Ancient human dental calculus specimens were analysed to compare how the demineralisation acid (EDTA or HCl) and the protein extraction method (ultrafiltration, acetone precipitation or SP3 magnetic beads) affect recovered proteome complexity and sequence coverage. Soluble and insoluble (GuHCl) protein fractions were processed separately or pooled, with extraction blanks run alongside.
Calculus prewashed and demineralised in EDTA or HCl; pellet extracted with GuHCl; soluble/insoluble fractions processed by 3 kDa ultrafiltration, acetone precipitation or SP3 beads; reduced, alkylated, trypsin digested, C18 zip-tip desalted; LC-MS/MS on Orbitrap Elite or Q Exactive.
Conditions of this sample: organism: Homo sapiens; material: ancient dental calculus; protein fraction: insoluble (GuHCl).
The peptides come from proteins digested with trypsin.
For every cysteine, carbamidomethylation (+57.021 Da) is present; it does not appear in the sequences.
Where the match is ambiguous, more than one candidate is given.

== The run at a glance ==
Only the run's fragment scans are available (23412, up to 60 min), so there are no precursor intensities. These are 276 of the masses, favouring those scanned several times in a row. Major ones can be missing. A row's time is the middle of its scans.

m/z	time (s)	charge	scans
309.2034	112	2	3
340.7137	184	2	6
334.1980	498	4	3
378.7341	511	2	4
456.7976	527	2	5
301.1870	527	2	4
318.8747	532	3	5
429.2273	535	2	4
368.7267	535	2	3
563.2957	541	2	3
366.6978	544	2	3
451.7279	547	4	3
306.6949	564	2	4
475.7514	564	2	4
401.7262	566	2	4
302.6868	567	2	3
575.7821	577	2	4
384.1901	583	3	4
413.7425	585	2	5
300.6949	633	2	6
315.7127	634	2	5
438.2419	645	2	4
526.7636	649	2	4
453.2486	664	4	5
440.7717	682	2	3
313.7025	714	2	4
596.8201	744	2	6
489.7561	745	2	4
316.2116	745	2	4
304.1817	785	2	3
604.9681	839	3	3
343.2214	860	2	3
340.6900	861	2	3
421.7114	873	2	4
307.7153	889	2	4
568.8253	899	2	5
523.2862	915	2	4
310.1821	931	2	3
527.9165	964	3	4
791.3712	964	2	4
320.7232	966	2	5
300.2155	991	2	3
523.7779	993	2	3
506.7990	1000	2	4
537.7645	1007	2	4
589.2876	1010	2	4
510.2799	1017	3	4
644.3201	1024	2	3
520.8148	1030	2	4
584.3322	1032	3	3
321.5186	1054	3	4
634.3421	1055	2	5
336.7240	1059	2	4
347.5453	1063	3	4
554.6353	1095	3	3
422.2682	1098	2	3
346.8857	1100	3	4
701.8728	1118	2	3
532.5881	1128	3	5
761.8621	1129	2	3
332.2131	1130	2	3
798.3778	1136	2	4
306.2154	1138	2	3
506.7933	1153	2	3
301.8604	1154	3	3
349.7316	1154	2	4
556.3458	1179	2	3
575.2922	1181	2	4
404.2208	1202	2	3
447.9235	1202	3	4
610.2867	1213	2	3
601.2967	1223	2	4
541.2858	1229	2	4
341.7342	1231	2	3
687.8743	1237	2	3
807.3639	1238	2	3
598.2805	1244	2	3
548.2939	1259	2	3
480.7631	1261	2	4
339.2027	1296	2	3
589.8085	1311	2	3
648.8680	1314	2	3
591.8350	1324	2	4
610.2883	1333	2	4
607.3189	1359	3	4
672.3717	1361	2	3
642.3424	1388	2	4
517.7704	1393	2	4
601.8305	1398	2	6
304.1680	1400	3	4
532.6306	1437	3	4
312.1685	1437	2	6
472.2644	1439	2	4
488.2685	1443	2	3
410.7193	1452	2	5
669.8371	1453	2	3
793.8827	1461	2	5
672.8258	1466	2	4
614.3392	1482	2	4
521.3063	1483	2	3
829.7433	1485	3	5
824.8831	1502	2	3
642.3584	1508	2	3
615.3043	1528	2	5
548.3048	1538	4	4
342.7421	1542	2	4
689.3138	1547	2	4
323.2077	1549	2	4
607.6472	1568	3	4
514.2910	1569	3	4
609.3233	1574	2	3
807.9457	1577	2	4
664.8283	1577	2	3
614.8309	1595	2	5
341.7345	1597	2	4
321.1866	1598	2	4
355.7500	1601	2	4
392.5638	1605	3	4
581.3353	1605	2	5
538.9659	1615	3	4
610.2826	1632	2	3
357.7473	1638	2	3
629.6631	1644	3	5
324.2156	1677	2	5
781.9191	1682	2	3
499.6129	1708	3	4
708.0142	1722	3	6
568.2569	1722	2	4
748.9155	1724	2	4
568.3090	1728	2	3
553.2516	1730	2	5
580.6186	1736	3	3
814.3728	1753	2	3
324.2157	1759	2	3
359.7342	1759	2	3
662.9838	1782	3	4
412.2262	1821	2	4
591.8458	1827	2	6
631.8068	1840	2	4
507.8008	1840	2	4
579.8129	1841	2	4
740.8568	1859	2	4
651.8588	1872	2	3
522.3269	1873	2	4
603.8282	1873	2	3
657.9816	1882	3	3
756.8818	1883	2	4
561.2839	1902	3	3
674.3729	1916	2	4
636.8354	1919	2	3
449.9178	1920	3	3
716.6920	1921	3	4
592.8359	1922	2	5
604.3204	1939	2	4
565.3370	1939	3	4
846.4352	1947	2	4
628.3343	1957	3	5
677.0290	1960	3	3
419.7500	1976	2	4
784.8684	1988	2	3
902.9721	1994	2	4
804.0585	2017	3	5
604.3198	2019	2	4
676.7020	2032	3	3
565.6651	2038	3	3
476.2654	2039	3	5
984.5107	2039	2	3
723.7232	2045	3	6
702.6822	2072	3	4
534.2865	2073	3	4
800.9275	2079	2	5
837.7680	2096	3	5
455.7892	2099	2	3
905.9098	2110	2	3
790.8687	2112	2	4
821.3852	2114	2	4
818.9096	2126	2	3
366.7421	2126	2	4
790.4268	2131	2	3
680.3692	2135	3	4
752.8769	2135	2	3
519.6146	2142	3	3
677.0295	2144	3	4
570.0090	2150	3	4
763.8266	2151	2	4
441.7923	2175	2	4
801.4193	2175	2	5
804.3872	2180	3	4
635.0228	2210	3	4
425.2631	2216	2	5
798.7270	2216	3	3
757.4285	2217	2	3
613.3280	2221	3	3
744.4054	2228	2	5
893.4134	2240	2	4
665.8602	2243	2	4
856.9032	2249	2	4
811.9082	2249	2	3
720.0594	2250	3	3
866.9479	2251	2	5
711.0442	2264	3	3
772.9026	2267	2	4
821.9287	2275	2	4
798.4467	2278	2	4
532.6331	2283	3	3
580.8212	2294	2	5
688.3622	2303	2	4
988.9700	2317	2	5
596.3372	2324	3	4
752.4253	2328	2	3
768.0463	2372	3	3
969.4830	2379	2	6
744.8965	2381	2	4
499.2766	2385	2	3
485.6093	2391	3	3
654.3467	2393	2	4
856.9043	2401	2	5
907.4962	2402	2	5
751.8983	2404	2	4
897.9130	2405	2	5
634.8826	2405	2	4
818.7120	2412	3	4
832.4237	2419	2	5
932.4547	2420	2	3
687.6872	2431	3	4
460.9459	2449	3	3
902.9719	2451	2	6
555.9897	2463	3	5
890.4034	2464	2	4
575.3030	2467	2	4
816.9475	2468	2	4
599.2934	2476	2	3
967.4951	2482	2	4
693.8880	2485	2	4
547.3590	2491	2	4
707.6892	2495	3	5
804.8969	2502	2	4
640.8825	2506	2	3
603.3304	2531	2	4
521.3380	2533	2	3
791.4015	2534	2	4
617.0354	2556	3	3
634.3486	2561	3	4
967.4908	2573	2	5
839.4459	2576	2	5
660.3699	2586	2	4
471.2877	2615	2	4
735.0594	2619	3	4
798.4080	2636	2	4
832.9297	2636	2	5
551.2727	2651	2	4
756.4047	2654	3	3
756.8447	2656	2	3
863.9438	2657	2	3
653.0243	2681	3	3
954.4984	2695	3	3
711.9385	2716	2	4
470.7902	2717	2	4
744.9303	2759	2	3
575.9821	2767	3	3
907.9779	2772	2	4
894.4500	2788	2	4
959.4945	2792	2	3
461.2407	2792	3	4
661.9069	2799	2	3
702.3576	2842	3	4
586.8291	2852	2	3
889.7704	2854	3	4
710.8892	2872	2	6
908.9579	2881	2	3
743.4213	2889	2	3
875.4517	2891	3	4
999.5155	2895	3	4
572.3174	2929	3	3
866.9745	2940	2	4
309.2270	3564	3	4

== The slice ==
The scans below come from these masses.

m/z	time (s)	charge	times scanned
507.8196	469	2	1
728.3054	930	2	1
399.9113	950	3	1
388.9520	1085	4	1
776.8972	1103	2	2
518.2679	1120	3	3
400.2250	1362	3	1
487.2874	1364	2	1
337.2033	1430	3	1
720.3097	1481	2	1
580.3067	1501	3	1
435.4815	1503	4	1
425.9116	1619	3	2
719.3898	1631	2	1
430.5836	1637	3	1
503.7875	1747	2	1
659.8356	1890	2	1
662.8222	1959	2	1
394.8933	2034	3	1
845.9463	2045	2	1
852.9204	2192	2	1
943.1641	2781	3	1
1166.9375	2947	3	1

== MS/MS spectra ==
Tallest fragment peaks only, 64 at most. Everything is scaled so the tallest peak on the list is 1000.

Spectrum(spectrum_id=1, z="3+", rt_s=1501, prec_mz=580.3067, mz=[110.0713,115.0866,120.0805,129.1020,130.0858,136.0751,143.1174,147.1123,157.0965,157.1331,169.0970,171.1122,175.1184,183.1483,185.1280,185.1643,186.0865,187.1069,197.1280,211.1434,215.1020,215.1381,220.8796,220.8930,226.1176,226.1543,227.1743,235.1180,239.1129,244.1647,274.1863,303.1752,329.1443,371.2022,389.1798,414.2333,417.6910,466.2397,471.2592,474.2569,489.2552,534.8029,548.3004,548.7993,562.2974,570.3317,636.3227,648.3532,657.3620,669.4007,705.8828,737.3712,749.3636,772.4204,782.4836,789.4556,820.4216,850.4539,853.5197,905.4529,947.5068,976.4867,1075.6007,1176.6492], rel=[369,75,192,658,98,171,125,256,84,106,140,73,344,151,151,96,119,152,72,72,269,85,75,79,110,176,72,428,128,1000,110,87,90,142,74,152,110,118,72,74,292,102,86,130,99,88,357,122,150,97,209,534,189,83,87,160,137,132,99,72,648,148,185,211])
What each peak is: 175.1184 y1, 303.1752 y2, 489.2552 y3, 636.3227 y4, 737.3712 y5, 850.4539 y6, 947.5068 y7, 474.2569 y7++, 1075.6007 y8, 1176.6492 y9, 657.3620 y10++, 705.8828 y11++, 820.4216 y13++, 215.1020 b2, 329.1443 b3, 648.3532 y10-H2O++, 187.1069 a2, 183.1483 int(PL-CO), 197.1280 int(LT-H2O), 211.1434 int(PL), 215.1381 int(LT), 226.1543 int(KP), 235.1180 int(PH), 239.1129 int(HT), 110.0713 H immonium, 120.0805 F immonium
Sequence: VDNPHTKPLTFWQR - confident, 99%

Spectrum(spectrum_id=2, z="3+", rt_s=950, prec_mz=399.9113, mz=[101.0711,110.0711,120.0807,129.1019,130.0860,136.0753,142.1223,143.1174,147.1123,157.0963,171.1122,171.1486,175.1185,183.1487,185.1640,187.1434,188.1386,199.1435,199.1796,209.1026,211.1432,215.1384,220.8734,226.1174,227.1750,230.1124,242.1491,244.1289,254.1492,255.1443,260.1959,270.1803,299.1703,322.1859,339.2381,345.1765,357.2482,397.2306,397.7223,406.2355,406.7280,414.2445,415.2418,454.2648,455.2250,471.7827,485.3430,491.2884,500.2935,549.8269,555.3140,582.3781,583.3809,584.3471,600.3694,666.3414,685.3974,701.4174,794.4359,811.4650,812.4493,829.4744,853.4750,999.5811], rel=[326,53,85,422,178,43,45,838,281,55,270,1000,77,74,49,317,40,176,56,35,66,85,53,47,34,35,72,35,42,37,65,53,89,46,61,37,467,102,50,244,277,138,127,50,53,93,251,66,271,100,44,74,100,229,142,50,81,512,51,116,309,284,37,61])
What each peak is: 147.1123 y1, 260.1959 y2, 357.2482 y3, 485.3430 y4, 600.3694 y5, 701.4174 y6, 829.4744 y7, 415.2418 y7++, 471.7827 y8++, 999.5811 y9, 500.2935 y9++, 549.8269 y10++, 199.1435 b2, 129.1019 y1-H2O, 130.0860 y1-NH3, 339.2381 y3-H2O, 811.4650 y7-H2O, 812.4493 y7-NH3, 406.2355 y7-H2O++, 406.7280 y7-NH3++, 491.2884 y9-H2O++, 171.1486 a2, 143.1174 int(GL-CO), 157.0963 int(VG), 171.1122 int(GL), 183.1487 int(PL-CO), 211.1432 int(PL), 230.1124 int(QT), 242.1491 int(LQ), 244.1289 int(DK), 270.1803 int(VGL), 299.1703 int(GLQ), 345.1765 int(TDK), 454.2648 int(DKPL), 101.0711 Q immonium
Sequence: VVGLQTDKPLK - confident, 99%

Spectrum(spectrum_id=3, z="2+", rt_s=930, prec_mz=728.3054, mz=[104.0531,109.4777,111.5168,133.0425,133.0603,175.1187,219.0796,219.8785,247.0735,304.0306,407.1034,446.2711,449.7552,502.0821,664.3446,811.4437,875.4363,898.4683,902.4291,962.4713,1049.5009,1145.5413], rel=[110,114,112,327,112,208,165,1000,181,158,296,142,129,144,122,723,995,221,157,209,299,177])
What each peak is: 175.1187 y1, 446.2711 y4, 664.3446 y6, 875.4363 y8, 962.4713 y9, 1049.5009 y10, 247.0735 b2, 407.1034 b3, 811.4437 y8-CH4SO, 898.4683 y9-CH4SO, 1145.5413 y11-CH4SO, 219.0796 a2, 104.0531 M immonium, 133.0425 C(cam) immonium
Sequence: MDCSSPNAM(+15.99)ASLR - confident, 99%

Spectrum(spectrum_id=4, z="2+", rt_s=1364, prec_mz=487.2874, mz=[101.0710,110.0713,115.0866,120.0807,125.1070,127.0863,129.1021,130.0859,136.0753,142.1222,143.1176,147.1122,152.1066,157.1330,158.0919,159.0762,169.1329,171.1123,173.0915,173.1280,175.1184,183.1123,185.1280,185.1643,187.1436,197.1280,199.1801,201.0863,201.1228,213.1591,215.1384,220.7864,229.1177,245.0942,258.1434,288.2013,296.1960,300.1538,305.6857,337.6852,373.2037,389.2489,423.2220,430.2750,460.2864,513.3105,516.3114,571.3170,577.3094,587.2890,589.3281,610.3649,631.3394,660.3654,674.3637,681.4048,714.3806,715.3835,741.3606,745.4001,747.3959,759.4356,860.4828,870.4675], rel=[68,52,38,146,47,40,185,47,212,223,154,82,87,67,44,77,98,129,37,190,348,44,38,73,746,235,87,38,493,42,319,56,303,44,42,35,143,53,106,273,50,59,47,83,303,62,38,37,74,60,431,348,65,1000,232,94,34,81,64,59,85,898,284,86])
What each peak is: 175.1184 y1, 288.2013 y2, 389.2489 y3, 460.2864 y4, 589.3281 y5, 660.3654 y6, 759.4356 y7, 860.4828 y8, 215.1384 b2, 158.0919 y1-NH3, 571.3170 y5-H2O, 197.1280 b2-H2O, 296.1960 b3-H2O, 187.1436 a2, 143.1176 int(VA-CO), 171.1123 int(VA), 173.0915 int(AT), 173.1280 int(TV-CO), 183.1123 int(TV-H2O), 201.0863 int(AQ(+0.98)), 201.1228 int(TV), 300.1538 int(VAQ(+0.98))
Sequence: LTVAQ(+0.98)ATIR - confident, 99%

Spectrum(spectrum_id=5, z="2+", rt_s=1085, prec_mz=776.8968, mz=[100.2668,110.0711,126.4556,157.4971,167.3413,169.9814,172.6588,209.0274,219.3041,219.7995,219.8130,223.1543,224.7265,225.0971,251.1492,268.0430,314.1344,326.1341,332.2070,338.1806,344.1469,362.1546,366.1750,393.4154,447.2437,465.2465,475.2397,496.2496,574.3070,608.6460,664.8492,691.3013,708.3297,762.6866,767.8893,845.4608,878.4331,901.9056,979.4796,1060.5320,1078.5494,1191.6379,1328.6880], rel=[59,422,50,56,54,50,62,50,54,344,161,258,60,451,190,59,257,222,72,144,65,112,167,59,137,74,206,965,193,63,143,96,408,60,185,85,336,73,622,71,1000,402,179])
What each peak is: 496.2496 y4, 708.3297 y6, 878.4331 y8, 979.4796 y9, 1078.5494 y10, 1191.6379 y11, 1328.6880 y12, 664.8492 y12++, 225.0971 b2, 362.1546 b3, 475.2397 b4, 574.3070 b5, 845.4608 b8, 691.3013 y6-NH3, 1060.5320 y10-H2O, 344.1469 b3-H2O, 447.2437 a4, 767.8893 precursor-H2O++, 223.1543 int(HI-CO), 251.1492 int(HI), 314.1344 int(PDT), 338.1806 int(SHI), 110.0711 H immonium
Sequence: HSHIVTGLPDTYGR - confident, 99%

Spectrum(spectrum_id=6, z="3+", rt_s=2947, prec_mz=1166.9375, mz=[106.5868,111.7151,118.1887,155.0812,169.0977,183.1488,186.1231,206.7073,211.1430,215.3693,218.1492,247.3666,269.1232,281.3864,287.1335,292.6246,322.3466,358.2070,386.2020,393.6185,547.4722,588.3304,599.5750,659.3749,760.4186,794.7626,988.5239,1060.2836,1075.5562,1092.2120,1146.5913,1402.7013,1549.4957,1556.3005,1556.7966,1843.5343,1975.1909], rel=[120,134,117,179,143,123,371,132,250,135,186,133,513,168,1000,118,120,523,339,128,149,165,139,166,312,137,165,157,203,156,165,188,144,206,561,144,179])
What each peak is: 218.1492 y2, 588.3304 y6, 659.3749 y7, 760.4186 y8, 988.5239 y10, 1075.5562 y11, 1146.5913 y12, 1556.3005 y31++, 287.1335 b3, 386.2020 b4, 1556.7966 y17-NH3, 155.0812 b2-H2O, 269.1232 b3-H2O, 358.2070 a4, 169.0977 int(PA), 183.1488 int(PL-CO), 211.1430 int(PL)
Sequence: ATNVPLVAEQYEPAHGVFIGASVASEVTAAALDAK with an M+2 precursor - leaning, 80%; or ATNVPLVAEQ(+0.98)YEPAHGVFIGASVASEVTAAALDAK with an M+1 precursor - doubtful, 10%
Deamidation and a 13C precursor both add about 1 Da.

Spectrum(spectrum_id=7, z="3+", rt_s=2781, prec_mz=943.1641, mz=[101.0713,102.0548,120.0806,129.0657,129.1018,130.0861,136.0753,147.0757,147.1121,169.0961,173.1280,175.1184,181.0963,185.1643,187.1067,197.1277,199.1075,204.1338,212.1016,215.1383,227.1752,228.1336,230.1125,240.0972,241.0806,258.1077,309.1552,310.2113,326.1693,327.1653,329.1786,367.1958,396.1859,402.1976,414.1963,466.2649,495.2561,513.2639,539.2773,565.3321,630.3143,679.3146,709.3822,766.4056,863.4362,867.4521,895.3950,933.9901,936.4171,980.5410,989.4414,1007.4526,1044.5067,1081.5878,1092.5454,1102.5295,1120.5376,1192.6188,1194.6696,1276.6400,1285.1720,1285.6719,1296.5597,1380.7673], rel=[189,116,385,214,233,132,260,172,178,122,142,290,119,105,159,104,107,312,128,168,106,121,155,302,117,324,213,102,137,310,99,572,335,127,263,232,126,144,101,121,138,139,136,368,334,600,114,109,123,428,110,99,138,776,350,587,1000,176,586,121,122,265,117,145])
What each peak is: 147.1121 y1, 204.1338 y2, 367.1958 y3, 466.2649 y4, 565.3321 y5, 766.4056 y7, 867.4521 y8, 980.5410 y9, 1081.5878 y10, 1194.6696 y11, 1380.7673 y13, 1285.1720 y23++, 258.1077 b2, 936.4171 b7, 1007.4526 b8, 1120.5376 b9, 129.1018 y1-H2O, 130.0861 y1-NH3, 187.1067 y2-NH3, 240.0972 b2-H2O, 241.0806 b2-NH3, 402.1976 b6-H2O++, 989.4414 b8-H2O, 1102.5295 b9-H2O, 102.0548 a1, 230.1125 a2, 327.1653 a3, 1092.5454 a9, 181.0963 int(PT-H2O), 197.1277 int(LT-H2O), 199.1075 int(PT), 215.1383 int(LT), 414.1963 int(PTQS), 513.2639 int(PTQSV), 679.3146 int(PFYRD), 101.0713 Q immonium, 120.0806 F immonium, 136.0753 Y immonium, 1285.6719 y23++ isotope
Sequence: EQPFYRDAIPTQSVLTITSNVVYGK with an M+1 precursor - confident, 99%

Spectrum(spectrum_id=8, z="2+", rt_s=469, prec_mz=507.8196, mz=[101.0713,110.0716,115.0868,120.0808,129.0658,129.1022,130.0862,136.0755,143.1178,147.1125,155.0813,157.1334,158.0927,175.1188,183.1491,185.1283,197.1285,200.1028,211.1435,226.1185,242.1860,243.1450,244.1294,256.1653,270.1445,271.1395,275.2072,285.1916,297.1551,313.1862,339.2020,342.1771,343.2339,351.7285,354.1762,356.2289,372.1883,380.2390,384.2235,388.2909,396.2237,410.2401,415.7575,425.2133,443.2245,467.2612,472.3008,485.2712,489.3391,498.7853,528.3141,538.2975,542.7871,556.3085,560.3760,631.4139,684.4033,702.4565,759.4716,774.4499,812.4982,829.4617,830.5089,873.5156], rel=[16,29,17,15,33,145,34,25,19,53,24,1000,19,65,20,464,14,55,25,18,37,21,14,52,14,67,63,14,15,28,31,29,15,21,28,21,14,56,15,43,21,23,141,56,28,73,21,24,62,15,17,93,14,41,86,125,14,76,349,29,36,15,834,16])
What each peak is: -
Sequence: none found

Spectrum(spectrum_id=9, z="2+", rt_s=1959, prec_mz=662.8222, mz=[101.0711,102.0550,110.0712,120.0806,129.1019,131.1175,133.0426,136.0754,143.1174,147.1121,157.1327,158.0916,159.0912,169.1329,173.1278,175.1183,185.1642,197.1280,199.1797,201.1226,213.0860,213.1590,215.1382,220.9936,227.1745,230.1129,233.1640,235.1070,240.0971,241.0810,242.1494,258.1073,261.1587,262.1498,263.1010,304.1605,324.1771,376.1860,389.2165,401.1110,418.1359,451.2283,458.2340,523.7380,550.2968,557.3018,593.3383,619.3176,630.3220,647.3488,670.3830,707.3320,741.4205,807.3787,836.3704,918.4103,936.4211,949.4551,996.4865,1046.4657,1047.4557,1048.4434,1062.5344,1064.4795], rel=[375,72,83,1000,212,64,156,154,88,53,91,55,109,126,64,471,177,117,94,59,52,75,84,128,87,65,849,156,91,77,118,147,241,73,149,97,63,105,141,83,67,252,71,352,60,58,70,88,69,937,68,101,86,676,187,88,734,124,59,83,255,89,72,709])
What each peak is: 175.1183 y1, 304.1605 y2, 451.2283 y3, 550.2968 y4, 647.3488 y5, 324.1771 y5++, 807.3787 y6, 936.4211 y7, 1064.4795 y8, 261.1587 b2, 389.2165 b3, 158.0916 y1-NH3, 630.3220 y5-NH3, 918.4103 y7-H2O, 1046.4657 y8-H2O, 1047.4557 y8-NH3, 523.7380 y8-H2O++, 233.1640 a2, 169.1329 int(PV-CO), 197.1280 int(PV), 230.1129 int(QQ(+0.98)-CO), 242.1494 int(LQ), 258.1073 int(QQ(+0.98)), 376.1860 int(VFE), 418.1359 int(QQ(+0.98)C), 101.0711 Q immonium, 102.0550 E immonium, 120.0806 F immonium, 133.0426 C(cam) immonium
Sequence: FLQQ(+0.98)CPVFER - confident, 99%

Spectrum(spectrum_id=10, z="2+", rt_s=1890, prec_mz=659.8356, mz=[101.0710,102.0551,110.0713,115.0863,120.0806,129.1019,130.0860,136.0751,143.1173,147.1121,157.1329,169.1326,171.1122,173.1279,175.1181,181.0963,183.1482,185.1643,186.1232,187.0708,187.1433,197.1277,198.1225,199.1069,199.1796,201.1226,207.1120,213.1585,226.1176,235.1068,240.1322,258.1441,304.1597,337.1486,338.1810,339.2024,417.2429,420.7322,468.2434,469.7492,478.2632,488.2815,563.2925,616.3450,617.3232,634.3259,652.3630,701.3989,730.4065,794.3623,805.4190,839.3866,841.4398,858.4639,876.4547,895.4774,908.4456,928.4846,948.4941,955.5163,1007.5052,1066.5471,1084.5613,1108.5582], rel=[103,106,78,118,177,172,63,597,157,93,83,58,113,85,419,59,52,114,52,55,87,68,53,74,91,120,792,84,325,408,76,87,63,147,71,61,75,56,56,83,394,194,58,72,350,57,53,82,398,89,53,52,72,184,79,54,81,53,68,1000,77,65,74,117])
What each peak is: 175.1181 y1, 304.1597 y2, 417.2429 y3, 488.2815 y4, 617.3232 y5, 730.4065 y6, 858.4639 y7, 955.5163 y8, 478.2632 y8++, 1084.5613 y9, 235.1068 b2, 841.4398 y7-NH3, 420.7322 y7-H2O++, 469.7492 y8-NH3++, 1066.5471 y9-H2O, 207.1120 a2, 198.1225 int(PQ-CO), 226.1176 int(PQ), 339.2024 int(PQI), 468.2434 int(EPQI), 652.3630 int(PQIEAL), 101.0710 Q immonium, 102.0551 E immonium, 136.0751 Y immonium
Sequence: AYEPQIEALQ(+0.98)R - confident, 99%

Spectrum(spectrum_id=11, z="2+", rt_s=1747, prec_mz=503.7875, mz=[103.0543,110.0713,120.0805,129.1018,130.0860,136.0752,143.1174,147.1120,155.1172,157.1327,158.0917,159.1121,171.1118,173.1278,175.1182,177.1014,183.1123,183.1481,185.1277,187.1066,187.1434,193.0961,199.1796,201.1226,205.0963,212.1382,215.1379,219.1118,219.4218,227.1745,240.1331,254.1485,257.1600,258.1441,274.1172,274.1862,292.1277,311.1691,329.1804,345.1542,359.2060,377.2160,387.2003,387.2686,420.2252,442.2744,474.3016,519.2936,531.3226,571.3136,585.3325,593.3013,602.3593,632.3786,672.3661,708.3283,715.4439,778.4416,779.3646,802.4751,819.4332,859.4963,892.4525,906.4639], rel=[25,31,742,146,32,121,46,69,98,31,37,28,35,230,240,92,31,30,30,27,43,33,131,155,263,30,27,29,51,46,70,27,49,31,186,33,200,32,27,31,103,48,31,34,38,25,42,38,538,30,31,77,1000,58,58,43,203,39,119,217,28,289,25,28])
What each peak is: 175.1182 y1, 274.1862 y2, 387.2686 y3, 474.3016 y4, 531.3226 y5, 602.3593 y6, 715.4439 y7, 802.4751 y8, 859.4963 y9, 205.0963 b2, 292.1277 b3, 158.0917 y1-NH3, 257.1600 y2-NH3, 585.3325 y6-NH3, 274.1172 b3-H2O, 387.2003 b4-H2O, 177.1014 a2, 157.1327 int(IA-CO), 173.1278 int(SI-CO), 183.1123 int(SI-H2O), 185.1277 int(IA), 201.1226 int(SI), 240.1331 int(GSI-H2O), 258.1441 int(GSI), 329.1804 int(GSIA), 120.0805 F immonium
Sequence: FGSIAGSIVR - confident, 99%

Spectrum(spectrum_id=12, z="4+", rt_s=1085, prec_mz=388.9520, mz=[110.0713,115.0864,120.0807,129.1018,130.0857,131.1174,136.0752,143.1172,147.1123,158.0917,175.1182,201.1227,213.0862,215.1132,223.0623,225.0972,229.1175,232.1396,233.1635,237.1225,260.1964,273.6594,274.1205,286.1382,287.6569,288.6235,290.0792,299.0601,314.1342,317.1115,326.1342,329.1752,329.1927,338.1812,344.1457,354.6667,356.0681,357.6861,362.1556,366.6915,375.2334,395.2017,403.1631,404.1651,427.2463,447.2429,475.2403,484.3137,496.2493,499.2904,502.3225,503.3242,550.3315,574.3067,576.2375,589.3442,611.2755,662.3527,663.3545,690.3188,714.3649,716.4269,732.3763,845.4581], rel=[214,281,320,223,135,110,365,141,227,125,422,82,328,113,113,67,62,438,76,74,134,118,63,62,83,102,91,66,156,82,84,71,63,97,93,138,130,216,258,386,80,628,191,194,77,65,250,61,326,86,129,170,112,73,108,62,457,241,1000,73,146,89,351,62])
Same neutral mass as scan 5, in a different charge state and at about the same time. The peaks in common include that scan's b2, b3, b4, b5, b8 and y4.
What each peak is: 175.1182 y1, 232.1396 y2, 395.2017 y3, 496.2493 y4, 611.2755 y5, 354.6667 y6++, 225.0972 b2, 362.1556 b3, 475.2403 b4, 574.3067 b5, 287.6569 b5++, 338.1812 b6++, 732.3763 b7, 366.6915 b7++, 845.4581 b8, 158.0917 y1-NH3, 215.1132 y2-NH3, 690.3188 y6-H2O, 344.1457 b3-H2O, 229.1175 b4-H2O++, 329.1752 b6-H2O++, 714.3649 b7-H2O, 357.6861 b7-H2O++, 447.2429 a4, 201.1227 int(VT), 213.0862 int(PD), 314.1342 int(PDT), 110.0713 H immonium, 136.0752 Y immonium
Sequence: HSHIVTGLPDTYGR - confident, 99%

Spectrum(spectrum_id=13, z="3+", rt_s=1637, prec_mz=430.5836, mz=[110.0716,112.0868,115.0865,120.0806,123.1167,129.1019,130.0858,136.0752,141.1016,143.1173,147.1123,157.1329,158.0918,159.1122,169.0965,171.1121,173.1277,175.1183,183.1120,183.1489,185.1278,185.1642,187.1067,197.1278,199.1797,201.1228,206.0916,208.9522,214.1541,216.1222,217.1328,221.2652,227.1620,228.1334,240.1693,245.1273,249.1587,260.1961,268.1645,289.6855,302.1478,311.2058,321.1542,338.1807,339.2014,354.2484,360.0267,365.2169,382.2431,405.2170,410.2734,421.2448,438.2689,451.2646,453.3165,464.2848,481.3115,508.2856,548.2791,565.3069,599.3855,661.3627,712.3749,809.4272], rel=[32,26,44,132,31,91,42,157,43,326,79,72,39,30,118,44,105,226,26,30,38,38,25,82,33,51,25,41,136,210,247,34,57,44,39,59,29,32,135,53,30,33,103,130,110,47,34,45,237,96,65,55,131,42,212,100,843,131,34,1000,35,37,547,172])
What each peak is: 175.1183 y1, 338.1807 y2, 451.2646 y3, 508.2856 y4, 565.3069 y5, 712.3749 y6, 809.4272 y7, 405.2170 y7++, 214.1541 b2, 311.2058 b3, 382.2431 b4, 481.3115 b5, 289.6855 b6++, 158.0918 y1-NH3, 321.1542 y2-NH3, 548.2791 y5-NH3, 197.1278 b2-NH3, 365.2169 b4-NH3, 183.1120 b4-NH3++, 464.2848 b5-NH3, 354.2484 a4, 453.3165 a5, 141.1016 int(PA-CO), 143.1173 int(AV-CO), 169.0965 int(PA), 171.1121 int(AV), 217.1328 int(PF-CO), 228.1334 int(GGI), 240.1693 int(K(+14.02)P), 245.1273 int(PF), 268.1645 int(PAV), 302.1478 int(PFG), 410.2734 int(K(+14.02)PAV), 112.0868 R-NH3 immonium, 120.0806 F immonium, 136.0752 Y immonium
Sequence: AK(+14.02)PAVPFGGIYR - fairly confident, 85%

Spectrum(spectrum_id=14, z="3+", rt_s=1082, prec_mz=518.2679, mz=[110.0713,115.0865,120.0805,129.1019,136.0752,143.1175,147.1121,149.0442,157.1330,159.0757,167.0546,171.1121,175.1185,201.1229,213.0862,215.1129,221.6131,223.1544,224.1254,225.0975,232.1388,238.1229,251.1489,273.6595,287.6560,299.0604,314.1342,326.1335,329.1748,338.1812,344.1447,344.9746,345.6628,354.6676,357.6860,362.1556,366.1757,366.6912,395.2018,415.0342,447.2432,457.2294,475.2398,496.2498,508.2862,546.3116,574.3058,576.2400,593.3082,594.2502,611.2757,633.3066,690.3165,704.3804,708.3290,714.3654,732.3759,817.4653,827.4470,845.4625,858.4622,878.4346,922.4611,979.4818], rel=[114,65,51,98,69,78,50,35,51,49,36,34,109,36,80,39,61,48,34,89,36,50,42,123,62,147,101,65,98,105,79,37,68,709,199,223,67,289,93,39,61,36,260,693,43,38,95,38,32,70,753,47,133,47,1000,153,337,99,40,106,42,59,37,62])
The same neutral mass as scan 5, in a different charge state and at about the same time. Recurring here: that scan's b3, b4, b5, b8, y4, y6, y8 and y9.
What each peak is: 175.1185 y1, 232.1388 y2, 395.2018 y3, 496.2498 y4, 611.2757 y5, 708.3290 y6, 354.6676 y6++, 878.4346 y8, 979.4818 y9, 225.0975 b2, 362.1556 b3, 475.2398 b4, 238.1229 b4++, 574.3058 b5, 287.6560 b5++, 338.1812 b6++, 732.3759 b7, 366.6912 b7++, 845.4625 b8, 215.1129 y2-NH3, 594.2502 y5-NH3, 690.3165 y6-H2O, 345.6628 y6-H2O++, 344.1447 b3-H2O, 457.2294 b4-H2O, 329.1748 b6-H2O++, 714.3654 b7-H2O, 357.6860 b7-H2O++, 827.4470 b8-H2O, 447.2432 a4, 546.3116 a5, 704.3804 a7, 817.4653 a8, 143.1175 int(GL-CO), 159.0757 int(TG), 171.1121 int(GL), 201.1229 int(VT), 213.0862 int(PD), 223.1544 int(HI-CO), 251.1489 int(HI), 314.1342 int(PDT), 110.0713 H immonium, 136.0752 Y immonium
Sequence: HSHIVTGLPDTYGR - confident, 99%

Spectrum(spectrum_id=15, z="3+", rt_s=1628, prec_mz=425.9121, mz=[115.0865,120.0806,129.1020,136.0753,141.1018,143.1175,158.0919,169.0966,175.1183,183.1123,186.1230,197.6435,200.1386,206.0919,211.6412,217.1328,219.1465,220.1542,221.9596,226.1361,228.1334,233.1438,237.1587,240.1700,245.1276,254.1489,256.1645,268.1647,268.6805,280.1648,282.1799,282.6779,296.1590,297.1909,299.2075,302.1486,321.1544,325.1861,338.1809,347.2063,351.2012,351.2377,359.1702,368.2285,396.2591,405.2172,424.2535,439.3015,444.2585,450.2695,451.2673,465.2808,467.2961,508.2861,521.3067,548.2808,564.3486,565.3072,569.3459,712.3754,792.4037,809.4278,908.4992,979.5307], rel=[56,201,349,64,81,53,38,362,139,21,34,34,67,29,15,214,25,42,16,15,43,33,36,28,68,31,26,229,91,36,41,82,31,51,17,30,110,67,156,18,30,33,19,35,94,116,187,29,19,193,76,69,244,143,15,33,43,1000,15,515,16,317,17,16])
Against scan 13, this peptide measures about 14.01 Da lighter. Shared peaks include that scan's y1, y2, y3, y4, y5, y6, y7 and y7++. Moved by the same mass, divided by the ion's charge: that scan's b2 to 200.1386, b3 to 297.1909, b4 to 368.2285, b5 to 467.2961, b6++ to 282.6779.
What each peak is: 175.1183 y1, 338.1809 y2, 451.2673 y3, 226.1361 y3++, 508.2861 y4, 565.3072 y5, 712.3754 y6, 809.4278 y7, 405.2172 y7++, 908.4992 y8, 979.5307 y9, 200.1386 b2, 297.1909 b3, 368.2285 b4, 467.2961 b5, 564.3486 b6, 282.6779 b6++, 158.0919 y1-NH3, 321.1544 y2-NH3, 548.2808 y5-NH3, 792.4037 y7-NH3, 183.1123 b2-NH3, 280.1648 b3-NH3, 351.2012 b4-NH3, 450.2695 b5-NH3, 347.2063 b7-H2O++, 439.3015 a5, 141.1018 int(PA-CO), 169.0966 int(PA), 217.1328 int(PF-CO), 228.1334 int(GGI), 245.1276 int(PF), 268.1647 int(PAV), 302.1486 int(PFG), 359.1702 int(PFGG), 396.2591 int(KPAV), 120.0806 F immonium, 136.0753 Y immonium
Sequence: AKPAVPFGGIYR - fairly confident, 95%

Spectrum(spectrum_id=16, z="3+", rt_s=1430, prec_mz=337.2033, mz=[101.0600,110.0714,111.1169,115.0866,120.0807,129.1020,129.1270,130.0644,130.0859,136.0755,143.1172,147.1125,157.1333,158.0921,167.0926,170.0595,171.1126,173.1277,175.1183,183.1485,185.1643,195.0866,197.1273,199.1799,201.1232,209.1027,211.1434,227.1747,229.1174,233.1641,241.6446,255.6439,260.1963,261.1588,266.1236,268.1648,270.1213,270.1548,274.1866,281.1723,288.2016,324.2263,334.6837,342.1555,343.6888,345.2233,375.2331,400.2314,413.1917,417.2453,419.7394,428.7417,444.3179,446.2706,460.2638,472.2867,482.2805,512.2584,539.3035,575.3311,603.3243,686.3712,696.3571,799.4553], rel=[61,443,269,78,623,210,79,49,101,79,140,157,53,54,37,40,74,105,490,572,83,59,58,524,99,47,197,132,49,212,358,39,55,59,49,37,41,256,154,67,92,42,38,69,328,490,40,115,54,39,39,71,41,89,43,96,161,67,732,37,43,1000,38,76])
What each peak is: 175.1183 y1, 274.1866 y2, 345.2233 y3, 482.2805 y4, 241.6446 y4++, 539.3035 y5, 270.1548 y5++, 686.3712 y6, 343.6888 y6++, 799.4553 y7, 400.2314 y7++, 211.1434 b2, 324.2263 b3, 158.0921 y1-NH3, 183.1485 a2, 143.1172 int(AV-CO), 167.0926 int(GH-CO), 171.1126 int(AV), 195.0866 int(GH), 199.1799 int(LI-CO), 209.1027 int(HA), 227.1747 int(LI), 233.1641 int(IF-CO), 261.1588 int(IF), 266.1236 int(GHA), 342.1555 int(FGH), 413.1917 int(FGHA), 110.0714 H immonium, 120.0807 F immonium
Sequence: PLIFGHAVR - tentative, 50%; or PIIFGHAVR - tentative, 50%
Mass alone cannot separate the I and L versions.

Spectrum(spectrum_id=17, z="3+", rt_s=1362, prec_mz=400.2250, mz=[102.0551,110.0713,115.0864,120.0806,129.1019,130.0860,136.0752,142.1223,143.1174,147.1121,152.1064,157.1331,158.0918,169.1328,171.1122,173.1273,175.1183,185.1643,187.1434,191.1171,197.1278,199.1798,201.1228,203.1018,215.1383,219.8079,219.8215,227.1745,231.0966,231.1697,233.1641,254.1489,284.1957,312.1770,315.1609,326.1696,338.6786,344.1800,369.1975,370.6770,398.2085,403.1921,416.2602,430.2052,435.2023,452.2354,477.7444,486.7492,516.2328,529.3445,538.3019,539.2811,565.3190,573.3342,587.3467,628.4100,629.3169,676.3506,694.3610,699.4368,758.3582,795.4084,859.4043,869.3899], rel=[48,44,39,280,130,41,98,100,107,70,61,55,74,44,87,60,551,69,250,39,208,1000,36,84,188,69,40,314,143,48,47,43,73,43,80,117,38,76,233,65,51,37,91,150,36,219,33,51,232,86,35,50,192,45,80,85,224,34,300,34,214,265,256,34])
What each peak is: 175.1183 y1, 312.1770 y2, 369.1975 y3, 516.2328 y4, 629.3169 y5, 315.1609 y5++, 758.3582 y6, 859.4043 y7, 430.2052 y7++, 486.7492 y8++, 227.1745 b2, 158.0918 y1-NH3, 452.2354 y4-CH4SO, 565.3190 y5-CH4SO, 694.3610 y6-CH4SO, 370.6770 y6-H2O++, 795.4084 y7-CH4SO, 398.2085 y7-CH4SO++, 477.7444 y8-H2O++, 199.1798 a2, 187.1434 int(LT-CO), 197.1278 int(LT-H2O), 203.1018 int(TE-CO), 215.1383 int(LT), 231.0966 int(TE), 326.1696 int(LTE-H2O), 344.1800 int(LTE), 102.0551 E immonium, 110.0713 H immonium
Sequence: IILTEIM(+15.99)GHR - confident, 99%

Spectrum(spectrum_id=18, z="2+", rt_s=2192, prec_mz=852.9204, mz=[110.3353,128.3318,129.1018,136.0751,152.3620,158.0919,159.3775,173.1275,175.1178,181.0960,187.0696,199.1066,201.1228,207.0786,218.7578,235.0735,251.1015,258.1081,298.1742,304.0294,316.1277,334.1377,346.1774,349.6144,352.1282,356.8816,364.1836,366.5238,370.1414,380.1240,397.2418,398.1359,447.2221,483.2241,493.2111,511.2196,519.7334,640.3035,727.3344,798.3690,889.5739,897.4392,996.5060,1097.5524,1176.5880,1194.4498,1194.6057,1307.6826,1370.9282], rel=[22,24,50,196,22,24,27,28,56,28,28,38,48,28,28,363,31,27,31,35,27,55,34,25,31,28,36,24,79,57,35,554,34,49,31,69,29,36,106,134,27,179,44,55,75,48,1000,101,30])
What each peak is: 175.1178 y1, 640.3035 y6, 727.3344 y7, 798.3690 y8, 897.4392 y9, 996.5060 y10, 1097.5524 y11, 1194.6057 y12, 1307.6826 y13, 235.0735 b2, 398.1359 b3, 511.2196 b4, 158.0919 y1-NH3, 1176.5880 y12-H2O, 334.1377 b3-CH4SO, 380.1240 b3-H2O, 447.2221 b4-CH4SO, 493.2111 b4-H2O, 207.0786 a2, 370.1414 a3, 483.2241 a4, 173.1275 int(TV-CO), 181.0960 int(PT-H2O), 199.1066 int(PT), 201.1228 int(TV), 251.1015 int(SY), 298.1742 int(PTV), 346.1774 int(SYL-H2O), 364.1836 int(SYL), 397.2418 int(PTVV), 136.0751 Y immonium
Sequence: M(+15.99)SYLPTVVASAGYSSR - confident, 99%

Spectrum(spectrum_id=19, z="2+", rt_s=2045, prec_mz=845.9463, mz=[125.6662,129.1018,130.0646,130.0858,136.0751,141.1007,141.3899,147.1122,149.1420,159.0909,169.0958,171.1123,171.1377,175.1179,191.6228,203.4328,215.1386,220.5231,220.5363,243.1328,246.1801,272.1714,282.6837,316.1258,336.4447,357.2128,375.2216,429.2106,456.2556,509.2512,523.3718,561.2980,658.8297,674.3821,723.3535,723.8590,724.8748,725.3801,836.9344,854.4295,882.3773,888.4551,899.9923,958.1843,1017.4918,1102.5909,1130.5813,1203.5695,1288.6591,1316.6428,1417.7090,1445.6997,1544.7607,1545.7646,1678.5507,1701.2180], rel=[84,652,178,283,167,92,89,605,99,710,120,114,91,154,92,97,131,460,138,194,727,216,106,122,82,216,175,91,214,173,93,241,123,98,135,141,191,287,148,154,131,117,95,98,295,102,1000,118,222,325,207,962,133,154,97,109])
What each peak is: 147.1122 y1, 246.1801 y2, 375.2216 y3, 561.2980 y4, 674.3821 y5, 724.8748 y12++, 243.1328 b2, 456.2556 b4, 725.3801 b7, 854.4295 b8, 1017.4918 b9, 509.2512 b9++, 1130.5813 b10, 1316.6428 b11, 658.8297 b11++, 1445.6997 b12, 723.3535 b12++, 1544.7607 b13, 129.1018 y1-H2O, 130.0858 y1-NH3, 357.2128 y3-H2O, 215.1386 a2, 1288.6591 a11, 1417.7090 a12, 836.9344 precursor-H2O++, 316.1258 int(WE), 429.2106 int(LWE), 136.0751 Y immonium, 159.0909 W immonium, 723.8590 b12++ isotope, 1545.7646 b13 isotope
Sequence: IEGRPTAEYLWEVK - confident, 99%

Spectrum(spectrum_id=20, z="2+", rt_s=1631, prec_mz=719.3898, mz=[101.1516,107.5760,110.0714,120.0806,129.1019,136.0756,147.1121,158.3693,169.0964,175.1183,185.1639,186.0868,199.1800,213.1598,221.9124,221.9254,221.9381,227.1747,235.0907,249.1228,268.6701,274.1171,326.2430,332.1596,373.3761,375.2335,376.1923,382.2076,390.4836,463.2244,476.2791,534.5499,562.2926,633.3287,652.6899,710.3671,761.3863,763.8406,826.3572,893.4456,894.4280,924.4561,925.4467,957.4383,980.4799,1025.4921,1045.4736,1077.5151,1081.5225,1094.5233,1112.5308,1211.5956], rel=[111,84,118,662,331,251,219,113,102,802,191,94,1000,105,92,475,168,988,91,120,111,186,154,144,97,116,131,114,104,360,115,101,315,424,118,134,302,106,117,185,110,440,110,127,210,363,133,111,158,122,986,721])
What each peak is: 175.1183 y1, 376.1923 y4, 463.2244 y5, 562.2926 y6, 633.3287 y7, 761.3863 y8, 924.4561 y9, 1025.4921 y10, 1112.5308 y11, 1211.5956 y12, 227.1747 b2, 326.2430 b3, 1094.5233 y11-H2O, 199.1800 a2, 185.1639 int(IV-CO), 213.1598 int(IV), 136.0756 Y immonium
Sequence: LIVSTYQAVSGSGR - confident, 99%

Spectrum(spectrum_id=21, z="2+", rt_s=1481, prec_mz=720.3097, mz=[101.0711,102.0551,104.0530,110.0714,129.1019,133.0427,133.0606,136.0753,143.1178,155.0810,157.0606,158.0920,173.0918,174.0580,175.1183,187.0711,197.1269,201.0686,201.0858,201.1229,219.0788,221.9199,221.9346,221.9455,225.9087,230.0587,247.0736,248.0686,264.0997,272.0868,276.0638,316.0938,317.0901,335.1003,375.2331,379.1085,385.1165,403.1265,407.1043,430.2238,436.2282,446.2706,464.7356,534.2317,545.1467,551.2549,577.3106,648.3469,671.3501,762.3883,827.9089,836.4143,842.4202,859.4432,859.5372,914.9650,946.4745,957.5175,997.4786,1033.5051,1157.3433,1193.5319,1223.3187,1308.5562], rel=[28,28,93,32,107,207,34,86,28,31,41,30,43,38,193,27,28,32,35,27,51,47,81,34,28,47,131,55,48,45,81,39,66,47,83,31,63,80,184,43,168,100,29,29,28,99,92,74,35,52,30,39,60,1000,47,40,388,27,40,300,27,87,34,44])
Against scan 3, this peptide measures about 15.99 Da lighter. Shared peaks include that scan's b2, b3, y1 and y4. Moved by the same mass: that scan's y6 to 648.3469, y8 to 859.4432, y9 to 946.4745, y10 to 1033.5051.
What each peak is: 175.1183 y1, 375.2331 y3, 446.2706 y4, 577.3106 y5, 648.3469 y6, 762.3883 y7, 859.4432 y8, 430.2238 y8++, 946.4745 y9, 1033.5051 y10, 1193.5319 y11, 1308.5562 y12, 247.0736 b2, 407.1043 b3, 158.0920 y1-NH3, 842.4202 y8-NH3, 464.7356 y9-H2O++, 219.0788 a2, 379.1085 a3, 201.1229 int(SL), 230.0587 int(CS-H2O), 248.0686 int(CS), 276.0638 int(DC), 317.0901 int(CSS-H2O), 335.1003 int(CSS), 104.0530 M immonium, 133.0427 C(cam) immonium
Sequence: MDCSSPNAMASLR - confident, 99%

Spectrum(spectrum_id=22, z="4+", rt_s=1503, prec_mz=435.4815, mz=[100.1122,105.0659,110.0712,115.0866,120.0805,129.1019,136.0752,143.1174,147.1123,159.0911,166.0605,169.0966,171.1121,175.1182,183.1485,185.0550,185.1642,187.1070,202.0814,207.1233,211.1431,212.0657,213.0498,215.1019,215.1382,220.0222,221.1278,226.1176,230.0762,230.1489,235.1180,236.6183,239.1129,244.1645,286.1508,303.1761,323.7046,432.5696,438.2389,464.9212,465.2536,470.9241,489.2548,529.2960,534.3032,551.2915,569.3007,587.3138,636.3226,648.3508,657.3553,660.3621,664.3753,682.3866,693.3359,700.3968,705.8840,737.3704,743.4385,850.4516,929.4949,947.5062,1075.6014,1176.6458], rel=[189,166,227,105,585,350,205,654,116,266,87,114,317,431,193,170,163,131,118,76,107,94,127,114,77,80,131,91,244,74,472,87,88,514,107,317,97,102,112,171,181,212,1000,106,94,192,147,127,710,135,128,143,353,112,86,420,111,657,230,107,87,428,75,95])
The same neutral mass as scan 1, in a different charge state and at about the same time. Recurring here: scan 1's y4, y5, y6, y7, y8, y9, y10++ and y11++.
What each peak is: 175.1182 y1, 303.1761 y2, 489.2548 y3, 636.3226 y4, 737.3704 y5, 850.4516 y6, 947.5062 y7, 1075.6014 y8, 1176.6458 y9, 657.3553 y10++, 705.8840 y11++, 470.9241 y11+++, 215.1019 b2, 286.1508 y2-NH3, 236.6183 y3-NH3++, 929.4949 y7-H2O, 465.2536 y7-H2O++, 529.2960 y8-H2O++, 648.3508 y10-H2O++, 187.1070 a2, 183.1485 int(PL-CO), 202.0814 int(DN-CO), 207.1233 int(PH-CO), 211.1431 int(PL), 215.1382 int(LT), 230.0762 int(DN), 230.1489 int(TK), 235.1180 int(PH), 239.1129 int(HT), 110.0712 H immonium, 120.0805 F immonium, 159.0911 W immonium
Sequence: VDNPHTKPLTFWQR - confident, 99%

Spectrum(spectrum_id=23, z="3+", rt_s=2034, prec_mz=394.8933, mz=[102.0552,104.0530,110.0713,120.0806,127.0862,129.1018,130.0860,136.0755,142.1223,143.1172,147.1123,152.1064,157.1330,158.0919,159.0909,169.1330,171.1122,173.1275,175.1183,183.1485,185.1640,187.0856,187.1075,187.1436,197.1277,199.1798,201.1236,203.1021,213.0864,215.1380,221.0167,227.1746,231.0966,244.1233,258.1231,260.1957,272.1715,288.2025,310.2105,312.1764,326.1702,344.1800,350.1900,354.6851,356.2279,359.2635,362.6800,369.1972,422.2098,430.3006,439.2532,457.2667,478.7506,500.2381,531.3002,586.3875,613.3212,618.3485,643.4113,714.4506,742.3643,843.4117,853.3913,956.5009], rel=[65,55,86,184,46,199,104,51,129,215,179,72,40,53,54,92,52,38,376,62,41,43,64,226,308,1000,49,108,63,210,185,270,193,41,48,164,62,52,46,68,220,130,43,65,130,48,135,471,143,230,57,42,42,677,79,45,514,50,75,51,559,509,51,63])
Compared with scan 17, this peptide measures about 16.00 Da lighter. Shared peaks include that scan's b2, y1, y2 and y3. Shifted by that mass, divided by the ion's charge: scan 17's y4 to 500.2381, y5 to 613.3212, y6 to 742.3643, y7 to 843.4117, y7++ to 422.2098.
What each peak is: 175.1183 y1, 312.1764 y2, 369.1972 y3, 500.2381 y4, 613.3212 y5, 742.3643 y6, 843.4117 y7, 422.2098 y7++, 956.5009 y8, 478.7506 y8++, 227.1746 b2, 158.0919 y1-NH3, 362.6800 y6-H2O++, 199.1798 a2, 187.1436 int(LT-CO), 197.1277 int(LT-H2O), 203.1021 int(TE-CO), 213.0864 int(TE-H2O), 215.1380 int(LT), 231.0966 int(TE), 326.1702 int(LTE-H2O), 344.1800 int(LTE), 457.2667 int(ILTE), 102.0552 E immonium, 104.0530 M immonium, 110.0713 H immonium
Sequence: IILTEIMGHR - confident, 99%

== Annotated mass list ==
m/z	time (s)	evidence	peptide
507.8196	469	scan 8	no label
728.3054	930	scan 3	MDCSSPNAM(+15.99)ASLR
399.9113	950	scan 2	VVGLQTDKPLK
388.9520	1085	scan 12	HSHIVTGLPDTYGR
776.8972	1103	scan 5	HSHIVTGLPDTYGR
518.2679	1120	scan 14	HSHIVTGLPDTYGR
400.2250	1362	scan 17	IILTEIM(+15.99)GHR
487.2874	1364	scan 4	LTVAQ(+0.98)ATIR
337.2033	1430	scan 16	PLIFGHAVR (I or L uncertain)
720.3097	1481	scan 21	MDCSSPNAMASLR
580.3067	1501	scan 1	VDNPHTKPLTFWQR
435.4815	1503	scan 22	VDNPHTKPLTFWQR
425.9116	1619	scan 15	AKPAVPFGGIYR
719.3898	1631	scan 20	LIVSTYQAVSGSGR
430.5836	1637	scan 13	AK(+14.02)PAVPFGGIYR
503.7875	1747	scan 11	FGSIAGSIVR
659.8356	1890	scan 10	AYEPQIEALQ(+0.98)R
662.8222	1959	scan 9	FLQQ(+0.98)CPVFER
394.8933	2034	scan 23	IILTEIMGHR
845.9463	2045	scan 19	IEGRPTAEYLWEVK
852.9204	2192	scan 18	M(+15.99)SYLPTVVASAGYSSR
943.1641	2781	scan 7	EQPFYRDAIPTQSVLTITSNVVYGK with an M+1 precursor
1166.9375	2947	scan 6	ATNVPLVAEQYEPAHGVFIGASVASEVTAAALDAK with an M+2 precursor (uncertain)